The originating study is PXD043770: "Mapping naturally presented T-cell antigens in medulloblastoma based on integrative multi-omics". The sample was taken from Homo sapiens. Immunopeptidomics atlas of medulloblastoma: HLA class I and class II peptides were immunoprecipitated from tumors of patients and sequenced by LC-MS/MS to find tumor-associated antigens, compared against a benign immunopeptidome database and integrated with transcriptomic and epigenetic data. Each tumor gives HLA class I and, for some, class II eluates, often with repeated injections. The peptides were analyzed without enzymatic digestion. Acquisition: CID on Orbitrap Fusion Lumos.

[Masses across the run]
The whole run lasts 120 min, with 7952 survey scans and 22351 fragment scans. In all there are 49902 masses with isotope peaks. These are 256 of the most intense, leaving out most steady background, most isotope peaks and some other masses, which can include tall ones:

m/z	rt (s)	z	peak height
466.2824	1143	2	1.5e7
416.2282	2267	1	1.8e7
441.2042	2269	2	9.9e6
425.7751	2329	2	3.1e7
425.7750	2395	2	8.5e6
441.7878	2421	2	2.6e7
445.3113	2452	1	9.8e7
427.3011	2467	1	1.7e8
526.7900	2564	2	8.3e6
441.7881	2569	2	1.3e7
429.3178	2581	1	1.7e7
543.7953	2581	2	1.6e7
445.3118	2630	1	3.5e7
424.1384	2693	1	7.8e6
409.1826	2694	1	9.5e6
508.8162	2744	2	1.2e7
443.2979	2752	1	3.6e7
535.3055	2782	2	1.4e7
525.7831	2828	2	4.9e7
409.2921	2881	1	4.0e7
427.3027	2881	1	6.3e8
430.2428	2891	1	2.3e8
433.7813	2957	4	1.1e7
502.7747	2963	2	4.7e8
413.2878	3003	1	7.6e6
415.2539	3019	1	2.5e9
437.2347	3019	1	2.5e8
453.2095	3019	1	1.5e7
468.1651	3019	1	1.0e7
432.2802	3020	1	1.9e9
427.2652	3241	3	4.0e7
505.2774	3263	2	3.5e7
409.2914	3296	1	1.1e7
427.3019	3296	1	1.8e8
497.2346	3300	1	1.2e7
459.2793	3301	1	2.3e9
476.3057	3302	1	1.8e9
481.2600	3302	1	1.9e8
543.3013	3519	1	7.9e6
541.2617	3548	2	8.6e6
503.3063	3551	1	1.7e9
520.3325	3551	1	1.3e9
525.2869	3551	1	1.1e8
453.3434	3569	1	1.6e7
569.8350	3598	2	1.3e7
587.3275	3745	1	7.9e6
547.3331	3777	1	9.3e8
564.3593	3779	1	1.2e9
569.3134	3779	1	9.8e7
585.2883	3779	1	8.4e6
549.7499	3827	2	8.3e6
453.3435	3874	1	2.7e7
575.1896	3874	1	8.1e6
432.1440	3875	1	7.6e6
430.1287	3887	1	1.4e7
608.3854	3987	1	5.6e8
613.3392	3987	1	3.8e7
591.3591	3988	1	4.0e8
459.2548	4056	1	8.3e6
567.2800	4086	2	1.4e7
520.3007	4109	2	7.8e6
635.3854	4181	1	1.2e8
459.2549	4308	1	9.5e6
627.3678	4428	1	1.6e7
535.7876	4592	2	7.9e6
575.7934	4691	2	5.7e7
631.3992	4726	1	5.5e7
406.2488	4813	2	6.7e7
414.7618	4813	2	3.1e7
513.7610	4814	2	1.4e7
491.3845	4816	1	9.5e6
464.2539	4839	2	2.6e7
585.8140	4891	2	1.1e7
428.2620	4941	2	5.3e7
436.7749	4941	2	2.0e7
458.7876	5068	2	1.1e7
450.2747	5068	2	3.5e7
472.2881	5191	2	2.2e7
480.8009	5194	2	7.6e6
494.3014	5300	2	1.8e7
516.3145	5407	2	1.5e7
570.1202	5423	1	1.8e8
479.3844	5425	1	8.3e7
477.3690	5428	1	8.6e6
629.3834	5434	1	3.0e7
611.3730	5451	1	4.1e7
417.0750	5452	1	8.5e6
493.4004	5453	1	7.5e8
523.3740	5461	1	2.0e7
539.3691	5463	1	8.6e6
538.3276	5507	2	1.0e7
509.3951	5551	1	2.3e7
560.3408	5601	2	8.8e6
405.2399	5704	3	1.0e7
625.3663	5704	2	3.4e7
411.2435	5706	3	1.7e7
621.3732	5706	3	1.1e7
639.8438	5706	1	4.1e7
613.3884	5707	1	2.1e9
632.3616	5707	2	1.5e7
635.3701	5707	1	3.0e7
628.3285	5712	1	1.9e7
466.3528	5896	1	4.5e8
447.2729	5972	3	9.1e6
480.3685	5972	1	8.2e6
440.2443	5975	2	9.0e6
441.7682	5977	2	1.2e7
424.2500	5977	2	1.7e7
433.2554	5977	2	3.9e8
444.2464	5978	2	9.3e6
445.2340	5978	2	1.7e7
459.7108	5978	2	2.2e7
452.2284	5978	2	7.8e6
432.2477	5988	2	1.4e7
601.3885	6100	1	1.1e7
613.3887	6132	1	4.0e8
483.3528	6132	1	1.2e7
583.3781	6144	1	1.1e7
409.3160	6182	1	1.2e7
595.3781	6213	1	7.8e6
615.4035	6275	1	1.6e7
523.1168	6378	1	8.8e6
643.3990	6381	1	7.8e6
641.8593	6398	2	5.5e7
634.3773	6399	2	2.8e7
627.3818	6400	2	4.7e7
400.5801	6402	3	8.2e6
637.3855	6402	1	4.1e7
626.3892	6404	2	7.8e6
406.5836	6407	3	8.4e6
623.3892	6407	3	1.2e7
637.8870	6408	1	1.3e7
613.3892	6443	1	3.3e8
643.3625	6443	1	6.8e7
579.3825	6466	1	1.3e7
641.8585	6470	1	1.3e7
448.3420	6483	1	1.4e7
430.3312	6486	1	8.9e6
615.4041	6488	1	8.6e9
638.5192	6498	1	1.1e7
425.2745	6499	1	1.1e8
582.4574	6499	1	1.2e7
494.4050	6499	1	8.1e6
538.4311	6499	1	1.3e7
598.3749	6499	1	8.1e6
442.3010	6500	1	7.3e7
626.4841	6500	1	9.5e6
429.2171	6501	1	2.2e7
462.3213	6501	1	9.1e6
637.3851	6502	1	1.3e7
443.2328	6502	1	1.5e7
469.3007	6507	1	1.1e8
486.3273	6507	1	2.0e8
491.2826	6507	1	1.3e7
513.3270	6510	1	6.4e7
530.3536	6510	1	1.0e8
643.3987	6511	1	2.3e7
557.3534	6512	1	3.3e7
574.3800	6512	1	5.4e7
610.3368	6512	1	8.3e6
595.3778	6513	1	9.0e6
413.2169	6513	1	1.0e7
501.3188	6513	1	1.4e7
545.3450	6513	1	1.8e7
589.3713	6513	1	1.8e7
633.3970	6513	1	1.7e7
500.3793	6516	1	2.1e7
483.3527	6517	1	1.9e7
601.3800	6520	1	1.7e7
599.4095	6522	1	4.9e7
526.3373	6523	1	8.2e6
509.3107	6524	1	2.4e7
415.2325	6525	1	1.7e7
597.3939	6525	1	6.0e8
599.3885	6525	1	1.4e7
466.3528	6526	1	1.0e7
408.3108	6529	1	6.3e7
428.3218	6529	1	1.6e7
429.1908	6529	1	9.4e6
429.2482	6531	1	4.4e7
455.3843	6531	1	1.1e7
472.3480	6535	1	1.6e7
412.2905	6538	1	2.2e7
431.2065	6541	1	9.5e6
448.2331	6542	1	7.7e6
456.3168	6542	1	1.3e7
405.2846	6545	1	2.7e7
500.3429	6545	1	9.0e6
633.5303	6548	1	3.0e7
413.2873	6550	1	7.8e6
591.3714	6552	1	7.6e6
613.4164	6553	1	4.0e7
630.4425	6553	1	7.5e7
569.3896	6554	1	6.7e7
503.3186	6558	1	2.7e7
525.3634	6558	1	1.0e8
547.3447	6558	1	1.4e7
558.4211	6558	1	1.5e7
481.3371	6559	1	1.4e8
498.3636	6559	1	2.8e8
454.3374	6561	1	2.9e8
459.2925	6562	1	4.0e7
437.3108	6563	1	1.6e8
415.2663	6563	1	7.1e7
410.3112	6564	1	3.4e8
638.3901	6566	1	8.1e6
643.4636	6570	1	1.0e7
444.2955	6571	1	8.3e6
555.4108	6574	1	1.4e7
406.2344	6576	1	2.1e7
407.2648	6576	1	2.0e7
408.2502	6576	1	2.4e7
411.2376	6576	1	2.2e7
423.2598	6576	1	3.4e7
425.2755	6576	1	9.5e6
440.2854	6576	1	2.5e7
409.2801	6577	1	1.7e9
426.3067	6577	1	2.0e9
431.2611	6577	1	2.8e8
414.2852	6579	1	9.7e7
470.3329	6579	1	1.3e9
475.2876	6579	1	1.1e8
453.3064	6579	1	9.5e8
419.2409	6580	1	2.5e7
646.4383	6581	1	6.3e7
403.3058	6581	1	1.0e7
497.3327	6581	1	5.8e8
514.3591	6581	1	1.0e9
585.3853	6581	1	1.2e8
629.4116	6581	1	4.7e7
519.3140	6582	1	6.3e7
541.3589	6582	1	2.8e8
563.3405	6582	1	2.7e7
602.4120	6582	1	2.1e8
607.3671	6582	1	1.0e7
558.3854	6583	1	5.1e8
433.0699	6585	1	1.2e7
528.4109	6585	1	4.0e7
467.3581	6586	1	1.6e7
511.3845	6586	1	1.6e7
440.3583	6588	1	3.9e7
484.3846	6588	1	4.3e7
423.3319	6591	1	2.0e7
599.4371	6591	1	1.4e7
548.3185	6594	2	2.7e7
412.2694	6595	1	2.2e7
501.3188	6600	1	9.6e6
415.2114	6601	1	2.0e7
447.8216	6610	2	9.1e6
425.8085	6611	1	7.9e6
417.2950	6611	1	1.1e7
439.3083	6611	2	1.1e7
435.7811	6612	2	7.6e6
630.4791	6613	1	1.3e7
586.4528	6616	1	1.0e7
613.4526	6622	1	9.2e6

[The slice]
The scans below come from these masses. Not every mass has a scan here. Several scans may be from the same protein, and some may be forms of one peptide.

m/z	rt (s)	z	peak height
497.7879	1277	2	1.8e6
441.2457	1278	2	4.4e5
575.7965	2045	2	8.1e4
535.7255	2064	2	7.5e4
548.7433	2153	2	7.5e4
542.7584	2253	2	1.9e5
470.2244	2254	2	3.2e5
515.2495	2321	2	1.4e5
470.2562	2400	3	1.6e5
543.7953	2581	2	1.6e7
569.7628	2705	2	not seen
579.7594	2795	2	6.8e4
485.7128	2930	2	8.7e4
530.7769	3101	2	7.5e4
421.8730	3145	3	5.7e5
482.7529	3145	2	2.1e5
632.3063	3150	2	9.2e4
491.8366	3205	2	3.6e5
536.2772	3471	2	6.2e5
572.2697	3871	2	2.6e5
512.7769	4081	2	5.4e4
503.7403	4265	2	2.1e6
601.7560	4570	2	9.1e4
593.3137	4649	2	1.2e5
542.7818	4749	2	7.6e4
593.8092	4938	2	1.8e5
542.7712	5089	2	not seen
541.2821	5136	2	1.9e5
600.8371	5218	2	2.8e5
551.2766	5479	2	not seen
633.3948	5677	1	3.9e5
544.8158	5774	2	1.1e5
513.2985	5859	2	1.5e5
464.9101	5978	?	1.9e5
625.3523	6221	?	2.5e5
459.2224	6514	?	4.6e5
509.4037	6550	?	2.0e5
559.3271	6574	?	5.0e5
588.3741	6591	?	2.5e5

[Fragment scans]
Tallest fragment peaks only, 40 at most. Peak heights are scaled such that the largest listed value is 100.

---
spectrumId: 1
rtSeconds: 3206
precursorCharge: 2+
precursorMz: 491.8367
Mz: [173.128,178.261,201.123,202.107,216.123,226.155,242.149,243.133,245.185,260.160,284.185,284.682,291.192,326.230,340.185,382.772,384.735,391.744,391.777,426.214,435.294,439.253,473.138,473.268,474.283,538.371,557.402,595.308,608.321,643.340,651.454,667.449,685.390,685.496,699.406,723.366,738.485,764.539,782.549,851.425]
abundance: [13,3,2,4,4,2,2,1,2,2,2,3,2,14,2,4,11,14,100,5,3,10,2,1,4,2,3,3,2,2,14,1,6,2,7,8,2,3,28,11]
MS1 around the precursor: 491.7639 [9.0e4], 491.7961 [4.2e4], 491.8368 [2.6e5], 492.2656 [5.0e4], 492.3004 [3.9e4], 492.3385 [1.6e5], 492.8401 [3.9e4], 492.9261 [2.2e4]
Call: SLPKKLALL
Posterior probability: 0.99
Next best: nothing close
Annotated peaks: 173.13 -> a2 | 201.12 -> b2 | 226.16 -> PK internal | 245.19 -> y2 | 391.78 -> y7^2+ | 538.37 -> PKKLA internal | 557.40 -> y5 | 651.45 -> PKKLAL internal | 667.45 -> b6 | 685.50 -> y6 | 738.49 -> b7 | 782.55 -> y7
Probably co-isolated: IPEPSAQQL, 2+, precursor 491.76. Ions: 260.16 -> y2 | 340.19 -> b3 | 595.31 -> b6 | 643.34 -> y6 | 723.37 -> b7 | 851.43 -> b8

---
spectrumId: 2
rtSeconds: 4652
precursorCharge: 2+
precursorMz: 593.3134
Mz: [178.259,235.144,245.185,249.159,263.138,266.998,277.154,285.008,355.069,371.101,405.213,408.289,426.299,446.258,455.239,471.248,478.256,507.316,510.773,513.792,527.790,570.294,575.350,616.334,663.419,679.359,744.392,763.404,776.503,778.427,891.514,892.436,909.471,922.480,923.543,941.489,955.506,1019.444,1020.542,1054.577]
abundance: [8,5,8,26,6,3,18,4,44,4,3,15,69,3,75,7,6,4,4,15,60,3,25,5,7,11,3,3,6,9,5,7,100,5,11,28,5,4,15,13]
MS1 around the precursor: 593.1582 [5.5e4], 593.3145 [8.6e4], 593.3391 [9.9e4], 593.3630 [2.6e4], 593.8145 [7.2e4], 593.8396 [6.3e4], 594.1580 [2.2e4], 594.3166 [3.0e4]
Call: LYPEIFEKF
Posterior probability: 0.99
Next best: nothing close
Annotated peaks: 249.16 -> a2 | 277.15 -> b2 | 405.21 -> y3-H2O | 455.24 -> y7^2+ | 510.77 -> b8^2+ | 570.29 -> y4 | 616.33 -> b5 | 744.39 -> PEIFEK internal | 763.40 -> b6 | 892.44 -> b7 | 909.47 -> y7 | 1020.54 -> b8
Probably co-isolated: VYM[+15.9949]IRVYLL, 2+, precursor 593.34. Ions: 245.19 -> y2 | 263.14 -> b2 | 507.32 -> y4 | 663.42 -> y5 | 679.36 -> b5 | 776.50 -> y6 | 778.43 -> b6 | 923.54 -> y7 | 941.49 -> b7 | 1054.58 -> b8

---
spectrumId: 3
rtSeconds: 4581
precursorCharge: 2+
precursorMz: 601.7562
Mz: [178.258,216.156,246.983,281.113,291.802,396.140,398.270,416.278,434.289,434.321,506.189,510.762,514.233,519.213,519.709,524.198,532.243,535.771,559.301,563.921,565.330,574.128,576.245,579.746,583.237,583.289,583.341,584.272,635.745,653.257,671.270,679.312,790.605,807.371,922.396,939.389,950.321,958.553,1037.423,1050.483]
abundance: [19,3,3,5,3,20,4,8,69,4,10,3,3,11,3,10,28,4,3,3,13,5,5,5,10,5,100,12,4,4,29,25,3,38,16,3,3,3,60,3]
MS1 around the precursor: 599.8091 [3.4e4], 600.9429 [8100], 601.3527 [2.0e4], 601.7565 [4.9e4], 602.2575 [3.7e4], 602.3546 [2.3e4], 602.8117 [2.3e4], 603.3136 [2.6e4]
Call: M[+15.9949]PSSIFQDDF
Posterior probability: 0.98
Next best: nothing close
Annotated peaks: 281.11 -> y2 | 396.14 -> y3 | 506.19 -> y4-H2O | 514.23 -> b5-H2O | 524.20 -> y4 | 532.24 -> b5 | 653.26 -> y5-H2O | 671.27 -> y5 | 679.31 -> b6 | 807.37 -> b7 | 922.40 -> b8 | 1037.42 -> b9

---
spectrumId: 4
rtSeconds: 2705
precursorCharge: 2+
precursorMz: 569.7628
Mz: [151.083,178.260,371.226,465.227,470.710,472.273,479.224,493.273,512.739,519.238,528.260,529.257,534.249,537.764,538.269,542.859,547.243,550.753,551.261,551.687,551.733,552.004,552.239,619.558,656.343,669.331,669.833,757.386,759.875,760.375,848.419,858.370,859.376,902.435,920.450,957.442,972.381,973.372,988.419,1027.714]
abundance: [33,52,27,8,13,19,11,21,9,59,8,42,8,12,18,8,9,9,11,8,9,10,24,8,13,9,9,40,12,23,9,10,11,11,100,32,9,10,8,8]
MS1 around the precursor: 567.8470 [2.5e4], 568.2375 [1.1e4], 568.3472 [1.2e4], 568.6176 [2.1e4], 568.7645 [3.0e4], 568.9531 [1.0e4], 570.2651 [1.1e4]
Call: unknown

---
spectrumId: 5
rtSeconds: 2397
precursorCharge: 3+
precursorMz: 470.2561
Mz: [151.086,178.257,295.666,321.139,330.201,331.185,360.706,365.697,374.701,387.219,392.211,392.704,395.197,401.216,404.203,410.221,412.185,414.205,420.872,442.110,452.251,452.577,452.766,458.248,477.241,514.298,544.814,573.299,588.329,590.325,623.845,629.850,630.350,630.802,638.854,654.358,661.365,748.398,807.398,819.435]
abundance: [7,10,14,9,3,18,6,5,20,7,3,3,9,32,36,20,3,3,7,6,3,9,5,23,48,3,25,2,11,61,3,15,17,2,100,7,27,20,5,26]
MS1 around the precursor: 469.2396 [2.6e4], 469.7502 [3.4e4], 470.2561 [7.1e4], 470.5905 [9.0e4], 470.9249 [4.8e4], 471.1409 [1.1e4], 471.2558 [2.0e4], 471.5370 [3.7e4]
Call: none found

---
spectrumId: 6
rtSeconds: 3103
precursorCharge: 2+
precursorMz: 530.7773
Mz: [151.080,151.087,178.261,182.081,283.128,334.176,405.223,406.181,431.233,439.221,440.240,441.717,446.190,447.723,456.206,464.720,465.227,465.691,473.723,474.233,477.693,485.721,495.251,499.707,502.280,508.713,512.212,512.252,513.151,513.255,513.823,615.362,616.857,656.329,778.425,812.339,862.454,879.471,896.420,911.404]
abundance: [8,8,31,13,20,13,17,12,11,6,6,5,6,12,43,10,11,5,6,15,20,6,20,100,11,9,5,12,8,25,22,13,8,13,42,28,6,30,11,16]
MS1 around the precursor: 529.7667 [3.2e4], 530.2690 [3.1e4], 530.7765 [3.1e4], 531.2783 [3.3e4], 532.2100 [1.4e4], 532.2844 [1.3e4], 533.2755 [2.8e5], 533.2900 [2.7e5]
Call: LPGHPLYTY
Posterior probability: 0.99
Next best: nothing close
Annotated peaks: 182.08 -> y1 | 283.13 -> y2 | 405.22 -> b4 | 431.23 -> b8-H2O^2+ | 440.24 -> b8^2+ | 446.19 -> y3 | 465.23 -> y8-H2O^2+ | 474.23 -> y8^2+ | 502.28 -> b5 | 615.36 -> b6 | 656.33 -> y5 | 778.43 -> b7 | 879.47 -> b8

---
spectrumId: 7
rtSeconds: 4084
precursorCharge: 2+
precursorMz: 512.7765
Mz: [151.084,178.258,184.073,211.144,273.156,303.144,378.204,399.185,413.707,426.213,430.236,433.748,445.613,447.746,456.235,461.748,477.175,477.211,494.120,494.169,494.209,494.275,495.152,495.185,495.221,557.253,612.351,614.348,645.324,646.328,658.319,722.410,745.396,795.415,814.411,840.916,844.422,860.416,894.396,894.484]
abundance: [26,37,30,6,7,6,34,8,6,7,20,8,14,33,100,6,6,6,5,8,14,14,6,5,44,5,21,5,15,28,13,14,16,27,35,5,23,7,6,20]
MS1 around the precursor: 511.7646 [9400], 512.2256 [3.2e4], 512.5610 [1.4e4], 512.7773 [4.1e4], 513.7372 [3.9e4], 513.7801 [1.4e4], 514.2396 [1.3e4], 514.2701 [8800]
Call: LPSDVPLHF
Posterior probability: 0.99
Next best: nothing close
Annotated peaks: 211.14 -> b2 | 303.14 -> y2 | 399.19 -> PSDV internal | 430.24 -> b8^2+ | 456.24 -> y8^2+ | 612.35 -> y5 | 722.41 -> b7 | 814.41 -> y7

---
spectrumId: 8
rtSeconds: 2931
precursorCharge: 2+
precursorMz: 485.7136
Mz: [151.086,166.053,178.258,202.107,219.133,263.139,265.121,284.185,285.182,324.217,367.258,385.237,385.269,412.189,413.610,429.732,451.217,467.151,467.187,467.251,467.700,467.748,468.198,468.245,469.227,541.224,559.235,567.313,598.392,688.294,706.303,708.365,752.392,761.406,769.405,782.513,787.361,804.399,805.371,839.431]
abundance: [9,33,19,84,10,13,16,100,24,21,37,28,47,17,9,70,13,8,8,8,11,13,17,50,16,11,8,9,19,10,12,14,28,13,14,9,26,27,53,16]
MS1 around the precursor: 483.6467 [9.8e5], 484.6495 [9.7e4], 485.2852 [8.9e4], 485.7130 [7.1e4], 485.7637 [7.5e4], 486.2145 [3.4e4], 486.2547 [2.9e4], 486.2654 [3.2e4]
Call: EVTNDFVM[+15.9949]
Posterior probability: 0.90
Next best: nothing close
Annotated peaks: 166.05 -> y1 | 265.12 -> y2 | 412.19 -> y3 | 541.22 -> b5-H2O | 559.24 -> b5 | 688.29 -> b6-H2O | 706.30 -> b6 | 787.36 -> b7-H2O | 805.37 -> b7

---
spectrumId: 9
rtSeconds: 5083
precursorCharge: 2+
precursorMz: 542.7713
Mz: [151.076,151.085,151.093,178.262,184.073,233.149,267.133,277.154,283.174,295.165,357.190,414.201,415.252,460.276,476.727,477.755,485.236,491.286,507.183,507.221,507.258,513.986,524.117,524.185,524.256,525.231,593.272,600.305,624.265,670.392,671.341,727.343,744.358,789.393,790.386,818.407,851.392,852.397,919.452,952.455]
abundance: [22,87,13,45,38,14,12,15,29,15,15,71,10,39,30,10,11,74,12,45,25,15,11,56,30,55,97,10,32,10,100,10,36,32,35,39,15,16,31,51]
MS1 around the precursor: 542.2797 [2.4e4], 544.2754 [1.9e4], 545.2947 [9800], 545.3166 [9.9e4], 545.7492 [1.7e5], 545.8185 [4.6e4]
Call: YLPPEAFTF
Posterior probability: 0.99
Next best: nothing close
Annotated peaks: 267.13 -> y2 | 277.15 -> b2 | 414.20 -> y3 | 485.24 -> y4 | 600.31 -> b5 | 671.34 -> b6 | 818.41 -> b7 | 919.45 -> b8
Probably co-isolated: FFDDVGAVTL, 2+, precursor 542.27. Ions: 233.15 -> y2 | 460.28 -> y5 | 624.27 -> b5 | 789.39 -> y8 | 851.39 -> b8

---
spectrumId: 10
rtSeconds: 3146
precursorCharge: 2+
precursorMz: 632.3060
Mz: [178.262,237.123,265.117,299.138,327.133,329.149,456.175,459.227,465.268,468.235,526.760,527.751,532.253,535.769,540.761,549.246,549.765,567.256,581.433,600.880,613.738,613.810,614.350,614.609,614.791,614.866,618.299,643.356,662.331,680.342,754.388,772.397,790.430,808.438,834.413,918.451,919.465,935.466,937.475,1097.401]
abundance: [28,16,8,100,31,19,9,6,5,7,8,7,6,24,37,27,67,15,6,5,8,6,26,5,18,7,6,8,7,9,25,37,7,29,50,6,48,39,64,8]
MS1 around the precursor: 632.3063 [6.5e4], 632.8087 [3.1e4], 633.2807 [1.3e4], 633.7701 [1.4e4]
Call: YYEKLHTYF
Posterior probability: 0.99
Next best: nothing close
Annotated peaks: 237.12 -> TY-CO internal | 265.12 -> TY internal | 299.14 -> a2 | 327.13 -> b2 | 329.15 -> y2 | 456.18 -> b3 | 459.23 -> b7-H2O^2+ | 468.24 -> b7^2+ | 540.76 -> b8-H2O^2+ | 549.25 -> y4-H2O | 549.77 -> b8^2+ | 567.26 -> y4 | 662.33 -> y5-H2O | 680.34 -> y5 | 790.43 -> y6-H2O | 808.44 -> y6 | 834.41 -> b6 | 919.47 -> y7-H2O | 935.47 -> b7 | 937.48 -> y7

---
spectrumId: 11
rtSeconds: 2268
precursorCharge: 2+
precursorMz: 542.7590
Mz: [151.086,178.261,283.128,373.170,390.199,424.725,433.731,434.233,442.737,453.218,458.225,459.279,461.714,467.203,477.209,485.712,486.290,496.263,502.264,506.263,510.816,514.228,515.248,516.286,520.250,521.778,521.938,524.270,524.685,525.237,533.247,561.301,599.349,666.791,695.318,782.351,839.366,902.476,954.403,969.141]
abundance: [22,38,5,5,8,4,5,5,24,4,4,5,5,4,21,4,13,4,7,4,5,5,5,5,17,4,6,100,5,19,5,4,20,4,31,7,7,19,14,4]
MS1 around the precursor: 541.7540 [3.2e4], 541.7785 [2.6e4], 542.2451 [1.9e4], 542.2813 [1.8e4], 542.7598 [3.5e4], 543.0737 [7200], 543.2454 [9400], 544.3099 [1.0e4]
Call: RYM[+15.9949]EVSGNL
Posterior probability: 0.99
Next best: nothing close
Annotated peaks: 373.17 -> y4-NH3 | 390.20 -> y4 | 467.20 -> b3 | 477.21 -> b8^2+ | 695.32 -> b5 | 782.35 -> b6 | 839.37 -> b7

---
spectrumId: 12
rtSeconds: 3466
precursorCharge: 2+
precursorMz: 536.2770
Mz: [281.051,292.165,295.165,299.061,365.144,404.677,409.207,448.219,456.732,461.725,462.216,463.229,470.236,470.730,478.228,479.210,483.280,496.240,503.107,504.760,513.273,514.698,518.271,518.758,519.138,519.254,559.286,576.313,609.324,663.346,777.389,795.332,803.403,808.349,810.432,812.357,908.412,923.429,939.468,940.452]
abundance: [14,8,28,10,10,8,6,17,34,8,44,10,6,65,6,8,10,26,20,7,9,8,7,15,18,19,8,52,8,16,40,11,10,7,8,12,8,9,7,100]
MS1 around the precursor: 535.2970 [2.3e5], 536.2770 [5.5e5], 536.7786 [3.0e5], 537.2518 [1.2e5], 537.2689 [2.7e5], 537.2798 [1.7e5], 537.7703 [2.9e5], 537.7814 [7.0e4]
Call: KYGNLSNYL
Posterior probability: 0.99
Next best: nothing close
Annotated peaks: 292.17 -> b2 | 295.17 -> y2 | 365.14 -> SNY internal | 409.21 -> y3 | 448.22 -> YGNL internal | 461.73 -> b8-H2O^2+ | 462.22 -> b8-NH3^2+ | 463.23 -> b4 | 470.73 -> b8^2+ | 478.23 -> y4-H2O | 479.21 -> y4-NH3 | 496.24 -> y4 | 559.29 -> b5-NH3 | 576.31 -> b5 | 609.32 -> y5 | 663.35 -> b6 | 777.39 -> b7 | 923.43 -> b8-NH3 | 940.45 -> b8

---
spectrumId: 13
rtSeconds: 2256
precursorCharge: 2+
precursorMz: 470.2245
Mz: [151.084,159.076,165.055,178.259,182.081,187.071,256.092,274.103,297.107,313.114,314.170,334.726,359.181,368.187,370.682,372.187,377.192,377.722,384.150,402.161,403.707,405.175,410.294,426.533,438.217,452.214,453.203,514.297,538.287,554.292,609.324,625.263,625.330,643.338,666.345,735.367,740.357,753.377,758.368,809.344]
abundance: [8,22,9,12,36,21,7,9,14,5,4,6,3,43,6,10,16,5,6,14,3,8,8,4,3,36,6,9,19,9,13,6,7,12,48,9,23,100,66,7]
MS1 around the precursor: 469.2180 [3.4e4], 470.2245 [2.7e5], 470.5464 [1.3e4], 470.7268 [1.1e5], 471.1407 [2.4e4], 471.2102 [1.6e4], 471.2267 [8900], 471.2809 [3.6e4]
Call: DASGAKLDY
Posterior probability: 0.99
Next best: nothing close
Annotated peaks: 159.08 -> a2 | 182.08 -> y1 | 187.07 -> b2 | 256.09 -> b3-H2O | 274.10 -> b3 | 297.11 -> y2 | 313.11 -> b4-H2O | 368.19 -> y7-H2O^2+ | 370.68 -> b8-H2O^2+ | 377.19 -> y7^2+ | 384.15 -> b5-H2O | 402.16 -> b5 | 403.71 -> y8-H2O^2+ | 538.29 -> y4 | 609.32 -> y5 | 625.33 -> b7-H2O | 643.34 -> b7 | 666.35 -> y6 | 735.37 -> y7-H2O | 740.36 -> b8-H2O | 753.38 -> y7 | 758.37 -> b8

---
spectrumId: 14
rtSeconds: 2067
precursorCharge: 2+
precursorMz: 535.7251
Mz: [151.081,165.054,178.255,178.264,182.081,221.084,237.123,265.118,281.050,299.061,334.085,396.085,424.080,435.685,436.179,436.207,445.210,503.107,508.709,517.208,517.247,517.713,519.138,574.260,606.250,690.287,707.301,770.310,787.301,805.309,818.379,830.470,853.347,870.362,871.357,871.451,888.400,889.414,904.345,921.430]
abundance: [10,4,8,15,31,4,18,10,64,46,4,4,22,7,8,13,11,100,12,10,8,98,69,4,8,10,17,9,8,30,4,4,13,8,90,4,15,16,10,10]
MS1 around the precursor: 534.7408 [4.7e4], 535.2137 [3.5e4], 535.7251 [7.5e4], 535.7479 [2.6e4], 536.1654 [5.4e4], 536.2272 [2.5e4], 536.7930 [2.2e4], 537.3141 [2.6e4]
Call: EAYTDHATY
Posterior probability: 0.99
Next best: nothing close
Annotated peaks: 182.08 -> y1 | 265.12 -> y2-H2O | 435.69 -> y7^2+ | 436.18 -> b8-H2O^2+ | 517.21 -> YTDH internal | 606.25 -> y5 | 707.30 -> y6 | 770.31 -> b7-H2O | 870.36 -> y7 | 871.36 -> b8-H2O

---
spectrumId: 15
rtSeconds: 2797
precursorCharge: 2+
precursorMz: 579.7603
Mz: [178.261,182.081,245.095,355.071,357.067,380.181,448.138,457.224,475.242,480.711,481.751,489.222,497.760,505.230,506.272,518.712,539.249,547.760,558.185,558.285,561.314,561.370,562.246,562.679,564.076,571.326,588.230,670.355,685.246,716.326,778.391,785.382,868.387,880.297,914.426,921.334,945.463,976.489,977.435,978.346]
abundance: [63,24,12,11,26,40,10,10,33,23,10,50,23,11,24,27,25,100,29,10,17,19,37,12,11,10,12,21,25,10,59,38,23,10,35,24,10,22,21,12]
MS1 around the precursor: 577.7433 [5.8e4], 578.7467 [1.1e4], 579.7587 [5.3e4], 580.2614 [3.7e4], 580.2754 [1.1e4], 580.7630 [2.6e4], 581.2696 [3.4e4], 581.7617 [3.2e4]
Call: M[+15.9949]PEDVKNFY
Posterior probability: 0.99
Next best: nothing close
Annotated peaks: 182.08 -> y1 | 245.10 -> b2 | 480.71 -> b8-NH3^2+ | 489.22 -> b8^2+ | 547.76 -> p-CH4SO^2+ | 588.23 -> b5 | 670.36 -> y5 | 716.33 -> b6 | 785.38 -> y6 | 914.43 -> y7 | 977.44 -> b8

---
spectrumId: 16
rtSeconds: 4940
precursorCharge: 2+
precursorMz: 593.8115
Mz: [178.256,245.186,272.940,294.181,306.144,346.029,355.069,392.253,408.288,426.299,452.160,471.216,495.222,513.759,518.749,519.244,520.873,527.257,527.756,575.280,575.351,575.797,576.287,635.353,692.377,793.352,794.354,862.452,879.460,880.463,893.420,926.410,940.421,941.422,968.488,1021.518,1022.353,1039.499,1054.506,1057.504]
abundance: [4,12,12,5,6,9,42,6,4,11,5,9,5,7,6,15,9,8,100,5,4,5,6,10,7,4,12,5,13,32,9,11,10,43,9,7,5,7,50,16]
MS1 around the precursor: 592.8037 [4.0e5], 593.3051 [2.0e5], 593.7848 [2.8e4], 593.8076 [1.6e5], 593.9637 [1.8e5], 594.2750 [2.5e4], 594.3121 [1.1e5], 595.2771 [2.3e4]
Call: no peptide assigned

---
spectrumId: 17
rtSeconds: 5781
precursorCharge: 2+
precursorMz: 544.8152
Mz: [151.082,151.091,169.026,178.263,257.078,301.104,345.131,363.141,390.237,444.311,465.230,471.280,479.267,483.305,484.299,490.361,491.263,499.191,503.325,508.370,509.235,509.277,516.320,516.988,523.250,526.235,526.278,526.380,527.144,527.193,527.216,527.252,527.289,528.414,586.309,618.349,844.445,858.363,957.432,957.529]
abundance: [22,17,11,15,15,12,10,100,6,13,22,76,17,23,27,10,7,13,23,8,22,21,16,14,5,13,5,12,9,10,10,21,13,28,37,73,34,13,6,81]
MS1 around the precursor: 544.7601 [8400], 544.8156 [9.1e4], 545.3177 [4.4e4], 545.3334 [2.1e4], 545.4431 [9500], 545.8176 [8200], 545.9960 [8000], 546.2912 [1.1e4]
Call: IYILDPELL
Posterior probability: 0.99
Next best: nothing close
Annotated peaks: 390.24 -> b3 | 471.28 -> y4 | 503.33 -> b4 | 586.31 -> y5 | 618.35 -> b5 | 844.45 -> b7 | 957.53 -> b8

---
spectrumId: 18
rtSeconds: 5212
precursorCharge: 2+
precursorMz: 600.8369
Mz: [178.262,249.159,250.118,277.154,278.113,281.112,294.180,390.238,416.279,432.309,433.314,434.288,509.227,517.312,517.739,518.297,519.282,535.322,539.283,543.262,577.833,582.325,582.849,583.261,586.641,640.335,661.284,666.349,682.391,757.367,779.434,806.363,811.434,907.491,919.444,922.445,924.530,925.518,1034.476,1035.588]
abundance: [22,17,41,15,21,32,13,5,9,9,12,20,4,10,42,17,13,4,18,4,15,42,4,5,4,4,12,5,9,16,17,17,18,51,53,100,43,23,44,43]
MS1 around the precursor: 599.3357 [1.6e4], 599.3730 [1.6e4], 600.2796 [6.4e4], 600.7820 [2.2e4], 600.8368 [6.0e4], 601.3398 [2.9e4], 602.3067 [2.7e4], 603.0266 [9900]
Call: LYLEFLQKF
Posterior probability: 0.99
Next best: nothing close
Annotated peaks: 249.16 -> a2 | 277.15 -> b2 | 294.18 -> y2 | 390.24 -> b3 | 517.31 -> y4-H2O | 518.30 -> b8^2+ | 519.28 -> b4 | 535.32 -> y4 | 666.35 -> b5 | 682.39 -> y5 | 779.43 -> b6 | 811.43 -> y6 | 907.49 -> b7 | 1035.59 -> b8
Probably co-isolated: NYPHFFLDF, 2+, precursor 600.28. Ions: 278.11 -> b2 | 281.11 -> y2 | 806.36 -> b6 | 919.44 -> b7 | 922.45 -> y7 | 1034.48 -> b8

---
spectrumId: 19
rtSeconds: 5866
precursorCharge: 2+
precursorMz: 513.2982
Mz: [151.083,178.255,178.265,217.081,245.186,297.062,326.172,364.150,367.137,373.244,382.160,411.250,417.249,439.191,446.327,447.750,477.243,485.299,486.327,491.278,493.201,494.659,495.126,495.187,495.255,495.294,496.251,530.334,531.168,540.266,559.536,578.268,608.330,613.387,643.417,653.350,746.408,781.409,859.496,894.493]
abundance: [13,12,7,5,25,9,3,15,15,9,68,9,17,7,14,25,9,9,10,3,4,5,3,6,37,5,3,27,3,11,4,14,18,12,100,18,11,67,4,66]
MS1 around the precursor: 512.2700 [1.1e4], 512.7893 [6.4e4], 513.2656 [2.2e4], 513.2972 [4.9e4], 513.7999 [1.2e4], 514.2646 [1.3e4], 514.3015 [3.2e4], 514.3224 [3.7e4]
Call: VPDDILQLL
Posterior probability: 0.99
Next best: nothing close
Annotated peaks: 245.19 -> y2 | 373.24 -> y3 | 486.33 -> y4 | 540.27 -> b5 | 653.35 -> b6 | 781.41 -> b7 | 894.49 -> b8
Probably co-isolated: IFGVIIDTF, 2+, precursor 512.79. Ions: 382.16 -> y3 | 417.25 -> b4 | 530.33 -> b5 | 608.33 -> y5 | 643.42 -> b6 | 859.50 -> b8

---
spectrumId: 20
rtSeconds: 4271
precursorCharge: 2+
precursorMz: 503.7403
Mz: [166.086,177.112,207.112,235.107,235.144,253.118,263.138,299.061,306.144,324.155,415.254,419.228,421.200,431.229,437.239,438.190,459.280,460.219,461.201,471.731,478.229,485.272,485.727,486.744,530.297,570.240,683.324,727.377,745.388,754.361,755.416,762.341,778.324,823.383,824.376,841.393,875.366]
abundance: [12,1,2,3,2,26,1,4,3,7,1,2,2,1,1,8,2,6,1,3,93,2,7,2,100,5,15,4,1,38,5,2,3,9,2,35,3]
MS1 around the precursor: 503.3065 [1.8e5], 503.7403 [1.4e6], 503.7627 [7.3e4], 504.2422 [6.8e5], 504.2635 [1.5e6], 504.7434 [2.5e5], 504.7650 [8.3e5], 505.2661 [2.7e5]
Call: LPDEDLASF
Posterior probability: 0.99
Next best: nothing close
Annotated peaks: 166.09 -> y1 | 235.11 -> y2-H2O | 253.12 -> y2 | 306.14 -> y3-H2O | 324.16 -> y3 | 419.23 -> y4-H2O | 437.24 -> y4 | 570.24 -> b5 | 683.32 -> b6 | 754.36 -> b7 | 778.32 -> y7-H2O | 823.38 -> b8-H2O | 841.39 -> b8

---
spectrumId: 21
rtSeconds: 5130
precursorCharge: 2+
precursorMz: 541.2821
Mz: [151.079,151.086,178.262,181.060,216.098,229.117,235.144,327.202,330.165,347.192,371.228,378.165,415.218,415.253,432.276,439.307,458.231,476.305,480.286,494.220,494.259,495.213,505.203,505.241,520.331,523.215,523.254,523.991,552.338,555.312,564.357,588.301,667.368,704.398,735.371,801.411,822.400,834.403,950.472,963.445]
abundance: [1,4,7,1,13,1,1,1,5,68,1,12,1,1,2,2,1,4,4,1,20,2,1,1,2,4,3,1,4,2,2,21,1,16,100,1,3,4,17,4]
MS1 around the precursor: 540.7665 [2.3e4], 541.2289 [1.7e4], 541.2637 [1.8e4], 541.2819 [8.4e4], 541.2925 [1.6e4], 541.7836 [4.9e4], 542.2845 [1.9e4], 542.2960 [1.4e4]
Call: VYDPLFSQL
Posterior probability: 0.99
Next best: nothing close
Annotated peaks: 216.10 -> SQ internal | 235.14 -> a2 | 330.17 -> y3-NH3 | 347.19 -> y3 | 378.17 -> b3 | 494.26 -> y4 | 588.30 -> b5 | 704.40 -> y6 | 735.37 -> b6 | 801.41 -> y7-H2O | 822.40 -> b7

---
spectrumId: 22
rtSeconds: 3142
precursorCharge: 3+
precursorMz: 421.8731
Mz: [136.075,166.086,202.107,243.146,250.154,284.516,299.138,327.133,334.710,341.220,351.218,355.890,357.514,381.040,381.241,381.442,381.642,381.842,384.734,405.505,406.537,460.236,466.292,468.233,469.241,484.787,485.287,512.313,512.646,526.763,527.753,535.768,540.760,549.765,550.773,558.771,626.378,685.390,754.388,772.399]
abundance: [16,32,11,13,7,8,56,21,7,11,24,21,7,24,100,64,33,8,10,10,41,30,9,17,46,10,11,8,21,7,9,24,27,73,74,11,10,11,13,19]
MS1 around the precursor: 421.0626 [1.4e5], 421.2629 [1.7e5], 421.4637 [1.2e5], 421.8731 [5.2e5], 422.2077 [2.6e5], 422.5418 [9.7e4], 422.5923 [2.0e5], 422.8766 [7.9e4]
Same neutral mass as scan 10, in a different charge state and at about the same time. Shared peaks include scan 10's b2, b7^2+ and b8^2+.
Call: YYEKLHTYF
Posterior probability: 0.99
Next best: nothing close
Annotated peaks: 136.08 -> Y immonium | 166.09 -> y1 | 299.14 -> a2 | 327.13 -> b2 | 460.24 -> y7-H2O^2+ | 468.23 -> b7^2+ | 469.24 -> y7^2+ | 540.76 -> b8-H2O^2+ | 549.77 -> b8^2+ | 550.77 -> y8^2+

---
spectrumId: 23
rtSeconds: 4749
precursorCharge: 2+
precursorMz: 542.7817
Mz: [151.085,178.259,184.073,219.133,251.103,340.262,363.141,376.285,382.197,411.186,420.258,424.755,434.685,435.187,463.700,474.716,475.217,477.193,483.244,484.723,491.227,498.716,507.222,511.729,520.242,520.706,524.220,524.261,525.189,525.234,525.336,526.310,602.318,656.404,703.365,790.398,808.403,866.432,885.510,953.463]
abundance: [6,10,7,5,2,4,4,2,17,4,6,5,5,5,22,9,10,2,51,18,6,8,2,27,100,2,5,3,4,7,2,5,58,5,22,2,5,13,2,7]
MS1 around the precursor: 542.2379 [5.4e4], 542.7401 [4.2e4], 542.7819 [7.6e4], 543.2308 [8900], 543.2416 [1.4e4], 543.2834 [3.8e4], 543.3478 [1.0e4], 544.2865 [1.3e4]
Call: IYPDITYSL
Posterior probability: 0.99
Next best: nothing close
Annotated peaks: 219.13 -> y2 | 382.20 -> y3 | 483.24 -> y4 | 602.32 -> b5 | 703.37 -> b6 | 790.40 -> y7-H2O | 808.40 -> y7 | 866.43 -> b7 | 953.46 -> b8

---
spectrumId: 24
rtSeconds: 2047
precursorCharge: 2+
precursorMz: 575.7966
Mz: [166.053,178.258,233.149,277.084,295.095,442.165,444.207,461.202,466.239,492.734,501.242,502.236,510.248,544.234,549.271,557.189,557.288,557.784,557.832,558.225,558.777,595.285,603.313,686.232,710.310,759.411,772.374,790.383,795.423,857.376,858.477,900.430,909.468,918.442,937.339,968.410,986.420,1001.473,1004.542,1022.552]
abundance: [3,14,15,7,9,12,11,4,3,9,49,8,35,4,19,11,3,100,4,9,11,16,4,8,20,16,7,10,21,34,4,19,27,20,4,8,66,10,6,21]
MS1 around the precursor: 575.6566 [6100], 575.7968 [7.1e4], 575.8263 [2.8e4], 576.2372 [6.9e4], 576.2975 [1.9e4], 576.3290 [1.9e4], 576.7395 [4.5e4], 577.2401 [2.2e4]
Call: EYVRNQQTI
Posterior probability: 0.99
Next best: nothing close
Annotated peaks: 233.15 -> y2 | 501.24 -> b8-H2O^2+ | 510.25 -> b8^2+ | 603.31 -> y5 | 759.41 -> y6 | 772.37 -> b6-H2O | 790.38 -> b6 | 858.48 -> y7 | 900.43 -> b7-H2O | 918.44 -> b7 | 1001.47 -> b8-H2O
Probably co-isolated: HVTQEDFEM[+15.9949], 2+, precursor 576.24. Ions: 166.05 -> y1 | 295.10 -> y2 | 442.17 -> y3 | 466.24 -> b4 | 557.19 -> y4 | 595.29 -> b5 | 686.23 -> y5 | 710.31 -> b6 | 857.38 -> b7 | 986.42 -> b8

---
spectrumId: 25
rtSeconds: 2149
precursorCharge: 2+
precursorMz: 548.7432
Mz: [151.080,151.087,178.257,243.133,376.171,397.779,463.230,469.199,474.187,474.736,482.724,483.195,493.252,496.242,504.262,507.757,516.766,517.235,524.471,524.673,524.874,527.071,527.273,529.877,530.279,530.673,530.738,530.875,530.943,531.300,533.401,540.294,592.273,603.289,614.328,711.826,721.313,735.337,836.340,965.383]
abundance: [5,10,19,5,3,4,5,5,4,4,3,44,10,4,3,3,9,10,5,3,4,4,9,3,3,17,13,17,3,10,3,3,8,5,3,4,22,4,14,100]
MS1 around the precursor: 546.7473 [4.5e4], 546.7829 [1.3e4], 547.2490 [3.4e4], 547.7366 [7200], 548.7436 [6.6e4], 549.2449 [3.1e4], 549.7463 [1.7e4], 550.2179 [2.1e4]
Call: HPVEEEDEL
Posterior probability: 0.99
Next best: nothing close
Annotated peaks: 243.13 -> y2-H2O | 376.17 -> y3 | 463.23 -> b4 | 474.19 -> b8-H2O^2+ | 483.20 -> b8^2+ | 592.27 -> b5 | 721.31 -> b6 | 836.34 -> b7 | 965.38 -> b8

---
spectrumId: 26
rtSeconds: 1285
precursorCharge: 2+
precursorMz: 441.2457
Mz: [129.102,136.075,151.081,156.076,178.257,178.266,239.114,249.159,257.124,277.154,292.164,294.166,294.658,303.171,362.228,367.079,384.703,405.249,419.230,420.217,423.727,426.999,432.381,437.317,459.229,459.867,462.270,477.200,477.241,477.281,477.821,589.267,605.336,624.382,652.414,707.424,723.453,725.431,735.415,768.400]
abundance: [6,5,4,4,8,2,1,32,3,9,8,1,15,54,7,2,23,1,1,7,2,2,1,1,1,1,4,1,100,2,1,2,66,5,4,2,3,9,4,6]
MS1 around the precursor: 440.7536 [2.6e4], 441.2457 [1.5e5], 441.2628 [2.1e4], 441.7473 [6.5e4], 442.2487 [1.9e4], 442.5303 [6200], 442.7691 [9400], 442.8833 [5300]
Call: IYKGGTSR
Posterior probability: 0.99
Next best: nothing close
Annotated peaks: 136.08 -> Y immonium | 249.16 -> a2 | 277.15 -> b2 | 292.16 -> YK internal | 294.17 -> y6-H2O^2+ | 294.66 -> y6-NH3^2+ | 303.17 -> y6^2+ | 384.70 -> y7^2+ | 405.25 -> b3 | 420.22 -> y4 | 459.23 -> y5-H2O | 462.27 -> b4 | 477.24 -> y5 | 605.34 -> y6 | 768.40 -> y7

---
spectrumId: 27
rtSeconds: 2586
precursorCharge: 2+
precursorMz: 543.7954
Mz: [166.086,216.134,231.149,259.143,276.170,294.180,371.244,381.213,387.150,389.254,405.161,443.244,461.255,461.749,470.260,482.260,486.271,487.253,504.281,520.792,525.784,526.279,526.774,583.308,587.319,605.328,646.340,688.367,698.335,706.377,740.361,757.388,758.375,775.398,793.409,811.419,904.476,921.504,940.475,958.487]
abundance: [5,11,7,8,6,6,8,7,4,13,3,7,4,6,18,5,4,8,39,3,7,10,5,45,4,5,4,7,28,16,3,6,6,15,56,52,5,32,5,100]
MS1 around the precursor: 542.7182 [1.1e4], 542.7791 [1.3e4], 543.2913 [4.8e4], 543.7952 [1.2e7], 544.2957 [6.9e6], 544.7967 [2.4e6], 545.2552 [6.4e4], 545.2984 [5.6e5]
Call: KFIDTTSKF
Posterior probability: 0.99
Next best: nothing close
Annotated peaks: 166.09 -> y1 | 216.13 -> SK internal | 259.14 -> b2-NH3 | 276.17 -> b2 | 294.18 -> y2 | 371.24 -> b3-H2O | 381.21 -> y3 | 389.25 -> b3 | 405.16 -> DTTS internal | 461.26 -> b8^2+ | 482.26 -> y4 | 486.27 -> b4-H2O | 487.25 -> b4-NH3 | 504.28 -> b4 | 583.31 -> y5 | 587.32 -> b5-H2O | 605.33 -> b5 | 688.37 -> b6-H2O | 698.34 -> y6 | 706.38 -> b6 | 775.40 -> b7-H2O | 793.41 -> b7 | 811.42 -> y7 | 904.48 -> b8-NH3 | 921.50 -> b8 | 940.48 -> y8-H2O | 958.49 -> y8

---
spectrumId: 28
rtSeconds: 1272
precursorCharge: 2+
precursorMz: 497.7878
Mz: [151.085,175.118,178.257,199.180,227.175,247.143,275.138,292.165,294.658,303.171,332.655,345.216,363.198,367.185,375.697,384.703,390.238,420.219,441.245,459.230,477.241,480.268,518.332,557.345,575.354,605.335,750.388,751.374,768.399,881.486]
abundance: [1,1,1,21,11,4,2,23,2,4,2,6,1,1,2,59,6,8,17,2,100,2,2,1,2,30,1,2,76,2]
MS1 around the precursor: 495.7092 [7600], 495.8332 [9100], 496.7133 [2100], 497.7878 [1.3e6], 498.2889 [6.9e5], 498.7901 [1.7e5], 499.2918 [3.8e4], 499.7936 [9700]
Relative to scan 26, the neutral mass is about 113.08 Da heavier. Recurring here: that scan's y4, y5, y6, y6^2+, y7 and y7^2+. Shifted by that mass: that scan's b2 to 390.24 (b3 here), b3 to 518.33 (b4 here), b4 to 575.35 (b5 here).
Call: IIYKGGTSR
Posterior probability: 0.99
Next best: nothing close
Annotated peaks: 175.12 -> y1 | 199.18 -> a2 | 227.18 -> b2 | 292.17 -> YK internal | 294.66 -> y6-NH3^2+ | 303.17 -> y6^2+ | 363.20 -> y3 | 375.70 -> y7-H2O^2+ | 384.70 -> y7^2+ | 390.24 -> b3 | 420.22 -> y4 | 441.25 -> y8^2+ | 459.23 -> y5-H2O | 477.24 -> y5 | 518.33 -> b4 | 557.35 -> b5-H2O | 575.35 -> b5 | 605.34 -> y6 | 750.39 -> y7-H2O | 751.37 -> y7-NH3 | 768.40 -> y7 | 881.49 -> y8

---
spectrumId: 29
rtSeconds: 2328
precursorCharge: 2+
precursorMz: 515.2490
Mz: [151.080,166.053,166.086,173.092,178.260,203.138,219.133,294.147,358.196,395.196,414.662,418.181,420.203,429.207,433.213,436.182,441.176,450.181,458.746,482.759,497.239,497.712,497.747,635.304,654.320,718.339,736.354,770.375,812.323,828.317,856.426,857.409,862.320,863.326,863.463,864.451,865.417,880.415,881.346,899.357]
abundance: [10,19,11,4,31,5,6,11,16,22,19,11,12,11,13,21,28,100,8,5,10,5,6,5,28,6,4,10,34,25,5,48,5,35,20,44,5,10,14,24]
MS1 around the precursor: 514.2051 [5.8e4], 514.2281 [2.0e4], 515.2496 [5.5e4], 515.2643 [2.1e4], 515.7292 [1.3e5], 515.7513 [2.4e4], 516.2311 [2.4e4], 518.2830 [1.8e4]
Call: TASDFITKM[+15.9949]
Posterior probability: 0.99
Next best: nothing close
Annotated peaks: 166.05 -> y1 | 173.09 -> b2 | 294.15 -> y2 | 395.20 -> y3 | 420.20 -> y7-H2O^2+ | 429.21 -> y7^2+ | 635.30 -> b6 | 718.34 -> b7-H2O | 736.35 -> b7 | 770.38 -> y6 | 857.41 -> y7 | 864.45 -> b8

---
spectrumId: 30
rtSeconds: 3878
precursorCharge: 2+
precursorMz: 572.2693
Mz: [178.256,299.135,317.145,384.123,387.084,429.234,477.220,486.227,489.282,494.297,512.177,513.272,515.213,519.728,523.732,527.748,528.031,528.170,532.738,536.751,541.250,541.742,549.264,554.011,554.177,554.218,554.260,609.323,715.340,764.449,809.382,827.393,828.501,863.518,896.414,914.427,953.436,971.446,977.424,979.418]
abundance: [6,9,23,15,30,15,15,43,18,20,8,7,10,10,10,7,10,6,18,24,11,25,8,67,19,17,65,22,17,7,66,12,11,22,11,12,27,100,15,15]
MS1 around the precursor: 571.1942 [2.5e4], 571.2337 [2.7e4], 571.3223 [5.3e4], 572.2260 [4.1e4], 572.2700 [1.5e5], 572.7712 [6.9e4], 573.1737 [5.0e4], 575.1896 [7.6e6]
Call: unknown

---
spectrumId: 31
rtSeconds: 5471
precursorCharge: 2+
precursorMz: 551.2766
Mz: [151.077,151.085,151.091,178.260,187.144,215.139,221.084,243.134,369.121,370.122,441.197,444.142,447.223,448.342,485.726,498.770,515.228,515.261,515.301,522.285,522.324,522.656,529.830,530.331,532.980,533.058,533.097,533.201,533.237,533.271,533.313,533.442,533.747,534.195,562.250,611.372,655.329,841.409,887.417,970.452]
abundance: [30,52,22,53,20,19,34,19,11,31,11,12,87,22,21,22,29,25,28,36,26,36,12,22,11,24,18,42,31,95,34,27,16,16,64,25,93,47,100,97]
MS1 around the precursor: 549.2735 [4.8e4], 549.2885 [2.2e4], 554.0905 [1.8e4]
Call: TIPDLDWEL
Posterior probability: 0.99
Next best: nothing close
Annotated peaks: 187.14 -> a2 | 215.14 -> b2 | 243.13 -> y2-H2O | 441.20 -> PDLD internal | 447.22 -> y3 | 562.25 -> y4 | 655.33 -> b6 | 841.41 -> b7 | 887.42 -> y7 | 970.45 -> b8

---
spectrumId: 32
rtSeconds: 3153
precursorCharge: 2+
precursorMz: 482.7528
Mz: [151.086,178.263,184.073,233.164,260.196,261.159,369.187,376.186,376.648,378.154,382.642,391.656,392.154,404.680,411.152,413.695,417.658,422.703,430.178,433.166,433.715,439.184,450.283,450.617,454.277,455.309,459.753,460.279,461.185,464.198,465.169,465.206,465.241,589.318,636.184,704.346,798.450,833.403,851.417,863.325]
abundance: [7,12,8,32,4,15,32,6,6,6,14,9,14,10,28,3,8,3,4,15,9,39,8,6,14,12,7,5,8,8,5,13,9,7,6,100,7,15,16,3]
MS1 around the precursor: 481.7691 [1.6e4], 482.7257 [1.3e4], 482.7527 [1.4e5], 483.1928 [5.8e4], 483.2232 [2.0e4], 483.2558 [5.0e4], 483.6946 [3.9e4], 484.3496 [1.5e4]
Call: IFDEAEKL
Posterior probability: 0.99
Next best: nothing close
Annotated peaks: 233.16 -> a2 | 260.20 -> y2 | 261.16 -> b2 | 376.19 -> b3 | 460.28 -> y4 | 589.32 -> y5 | 704.35 -> y6 | 833.40 -> b7 | 851.42 -> y7

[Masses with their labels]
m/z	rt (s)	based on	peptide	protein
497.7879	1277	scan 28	IIYKGGTSR	GSN
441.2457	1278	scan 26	IYKGGTSR	GSN
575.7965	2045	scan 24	EYVRNQQTI	BZW1
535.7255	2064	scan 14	EAYTDHATY	PLXNB2
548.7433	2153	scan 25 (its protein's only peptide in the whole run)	HPVEEEDEL	USO1 (rests on one peptide)
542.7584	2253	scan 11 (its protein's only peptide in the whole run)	RYM[+15.9949]EVSGNL	SF3A3 (rests on one peptide)
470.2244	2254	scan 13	DASGAKLDY	BZW1
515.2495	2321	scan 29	TASDFITKM[+15.9949]	GSN
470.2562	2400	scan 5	unknown	-
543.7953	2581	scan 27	KFIDTTSKF	RPL3 (or a close relative)
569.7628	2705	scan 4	unknown	-
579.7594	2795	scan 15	M[+15.9949]PEDVKNFY	TPGS2
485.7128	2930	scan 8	EVTNDFVM[+15.9949]	RPL3
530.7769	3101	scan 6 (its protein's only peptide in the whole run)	LPGHPLYTY	ZNF703 (rests on one peptide)
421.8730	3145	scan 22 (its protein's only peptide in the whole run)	YYEKLHTYF	ITGB4 (rests on one peptide)
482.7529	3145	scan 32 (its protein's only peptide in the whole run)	IFDEAEKL	TOR3A (rests on one peptide)
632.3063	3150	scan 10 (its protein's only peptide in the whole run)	YYEKLHTYF	ITGB4 (rests on one peptide)
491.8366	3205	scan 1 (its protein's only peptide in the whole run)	SLPKKLALL	C19orf53 (rests on one peptide)
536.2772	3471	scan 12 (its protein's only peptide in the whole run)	KYGNLSNYL	FLT1 (rests on one peptide)
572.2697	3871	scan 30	unknown	-
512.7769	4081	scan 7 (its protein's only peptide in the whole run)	LPSDVPLHF	KANSL1L (rests on one peptide)
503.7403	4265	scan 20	LPDEDLASF	FAM120A
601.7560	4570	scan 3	M[+15.9949]PSSIFQDDF	C4A (or a close relative)
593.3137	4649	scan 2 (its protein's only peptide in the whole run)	LYPEIFEKF	ATAD2B (rests on one peptide)
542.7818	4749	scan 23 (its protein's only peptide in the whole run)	IYPDITYSL	CHRNA3 (rests on one peptide)
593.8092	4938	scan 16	unknown	-
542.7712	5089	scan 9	YLPPEAFTF	DNMT1
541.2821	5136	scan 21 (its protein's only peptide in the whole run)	VYDPLFSQL	SRRD (rests on one peptide)
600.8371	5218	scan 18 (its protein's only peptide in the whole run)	LYLEFLQKF	ATP6V1B1 (or a close relative) (rests on one peptide)
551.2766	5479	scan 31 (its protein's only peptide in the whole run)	TIPDLDWEL	KIFAP3 (rests on one peptide)
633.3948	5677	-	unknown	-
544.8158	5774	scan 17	IYILDPELL	DGKZ
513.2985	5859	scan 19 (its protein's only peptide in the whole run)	VPDDILQLL	DPEP2 (or a close relative) (rests on one peptide)
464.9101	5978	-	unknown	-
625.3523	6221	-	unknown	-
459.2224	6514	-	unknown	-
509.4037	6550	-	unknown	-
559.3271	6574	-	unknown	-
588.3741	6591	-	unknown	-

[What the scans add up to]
- Scans 8 and 27: 2 peptides of Large ribosomal subunit protein uL3 (RPL3, P39023). These scans cover residues 325-332 and 366-374 of its 403 residues. 1 of the peptides could also come from a close relative.
- Scans 13 and 24: 2 peptides of eIF5-mimic protein 2 (BZW1, Q7L1Q6). These scans cover residues 55-63 and 243-251 of its 419 residues.
- Scans 26, 28 and 29: 3 peptides of Gelsolin (GSN, P06396). These scans cover residues 361-369 and 545-553 of its 782 residues.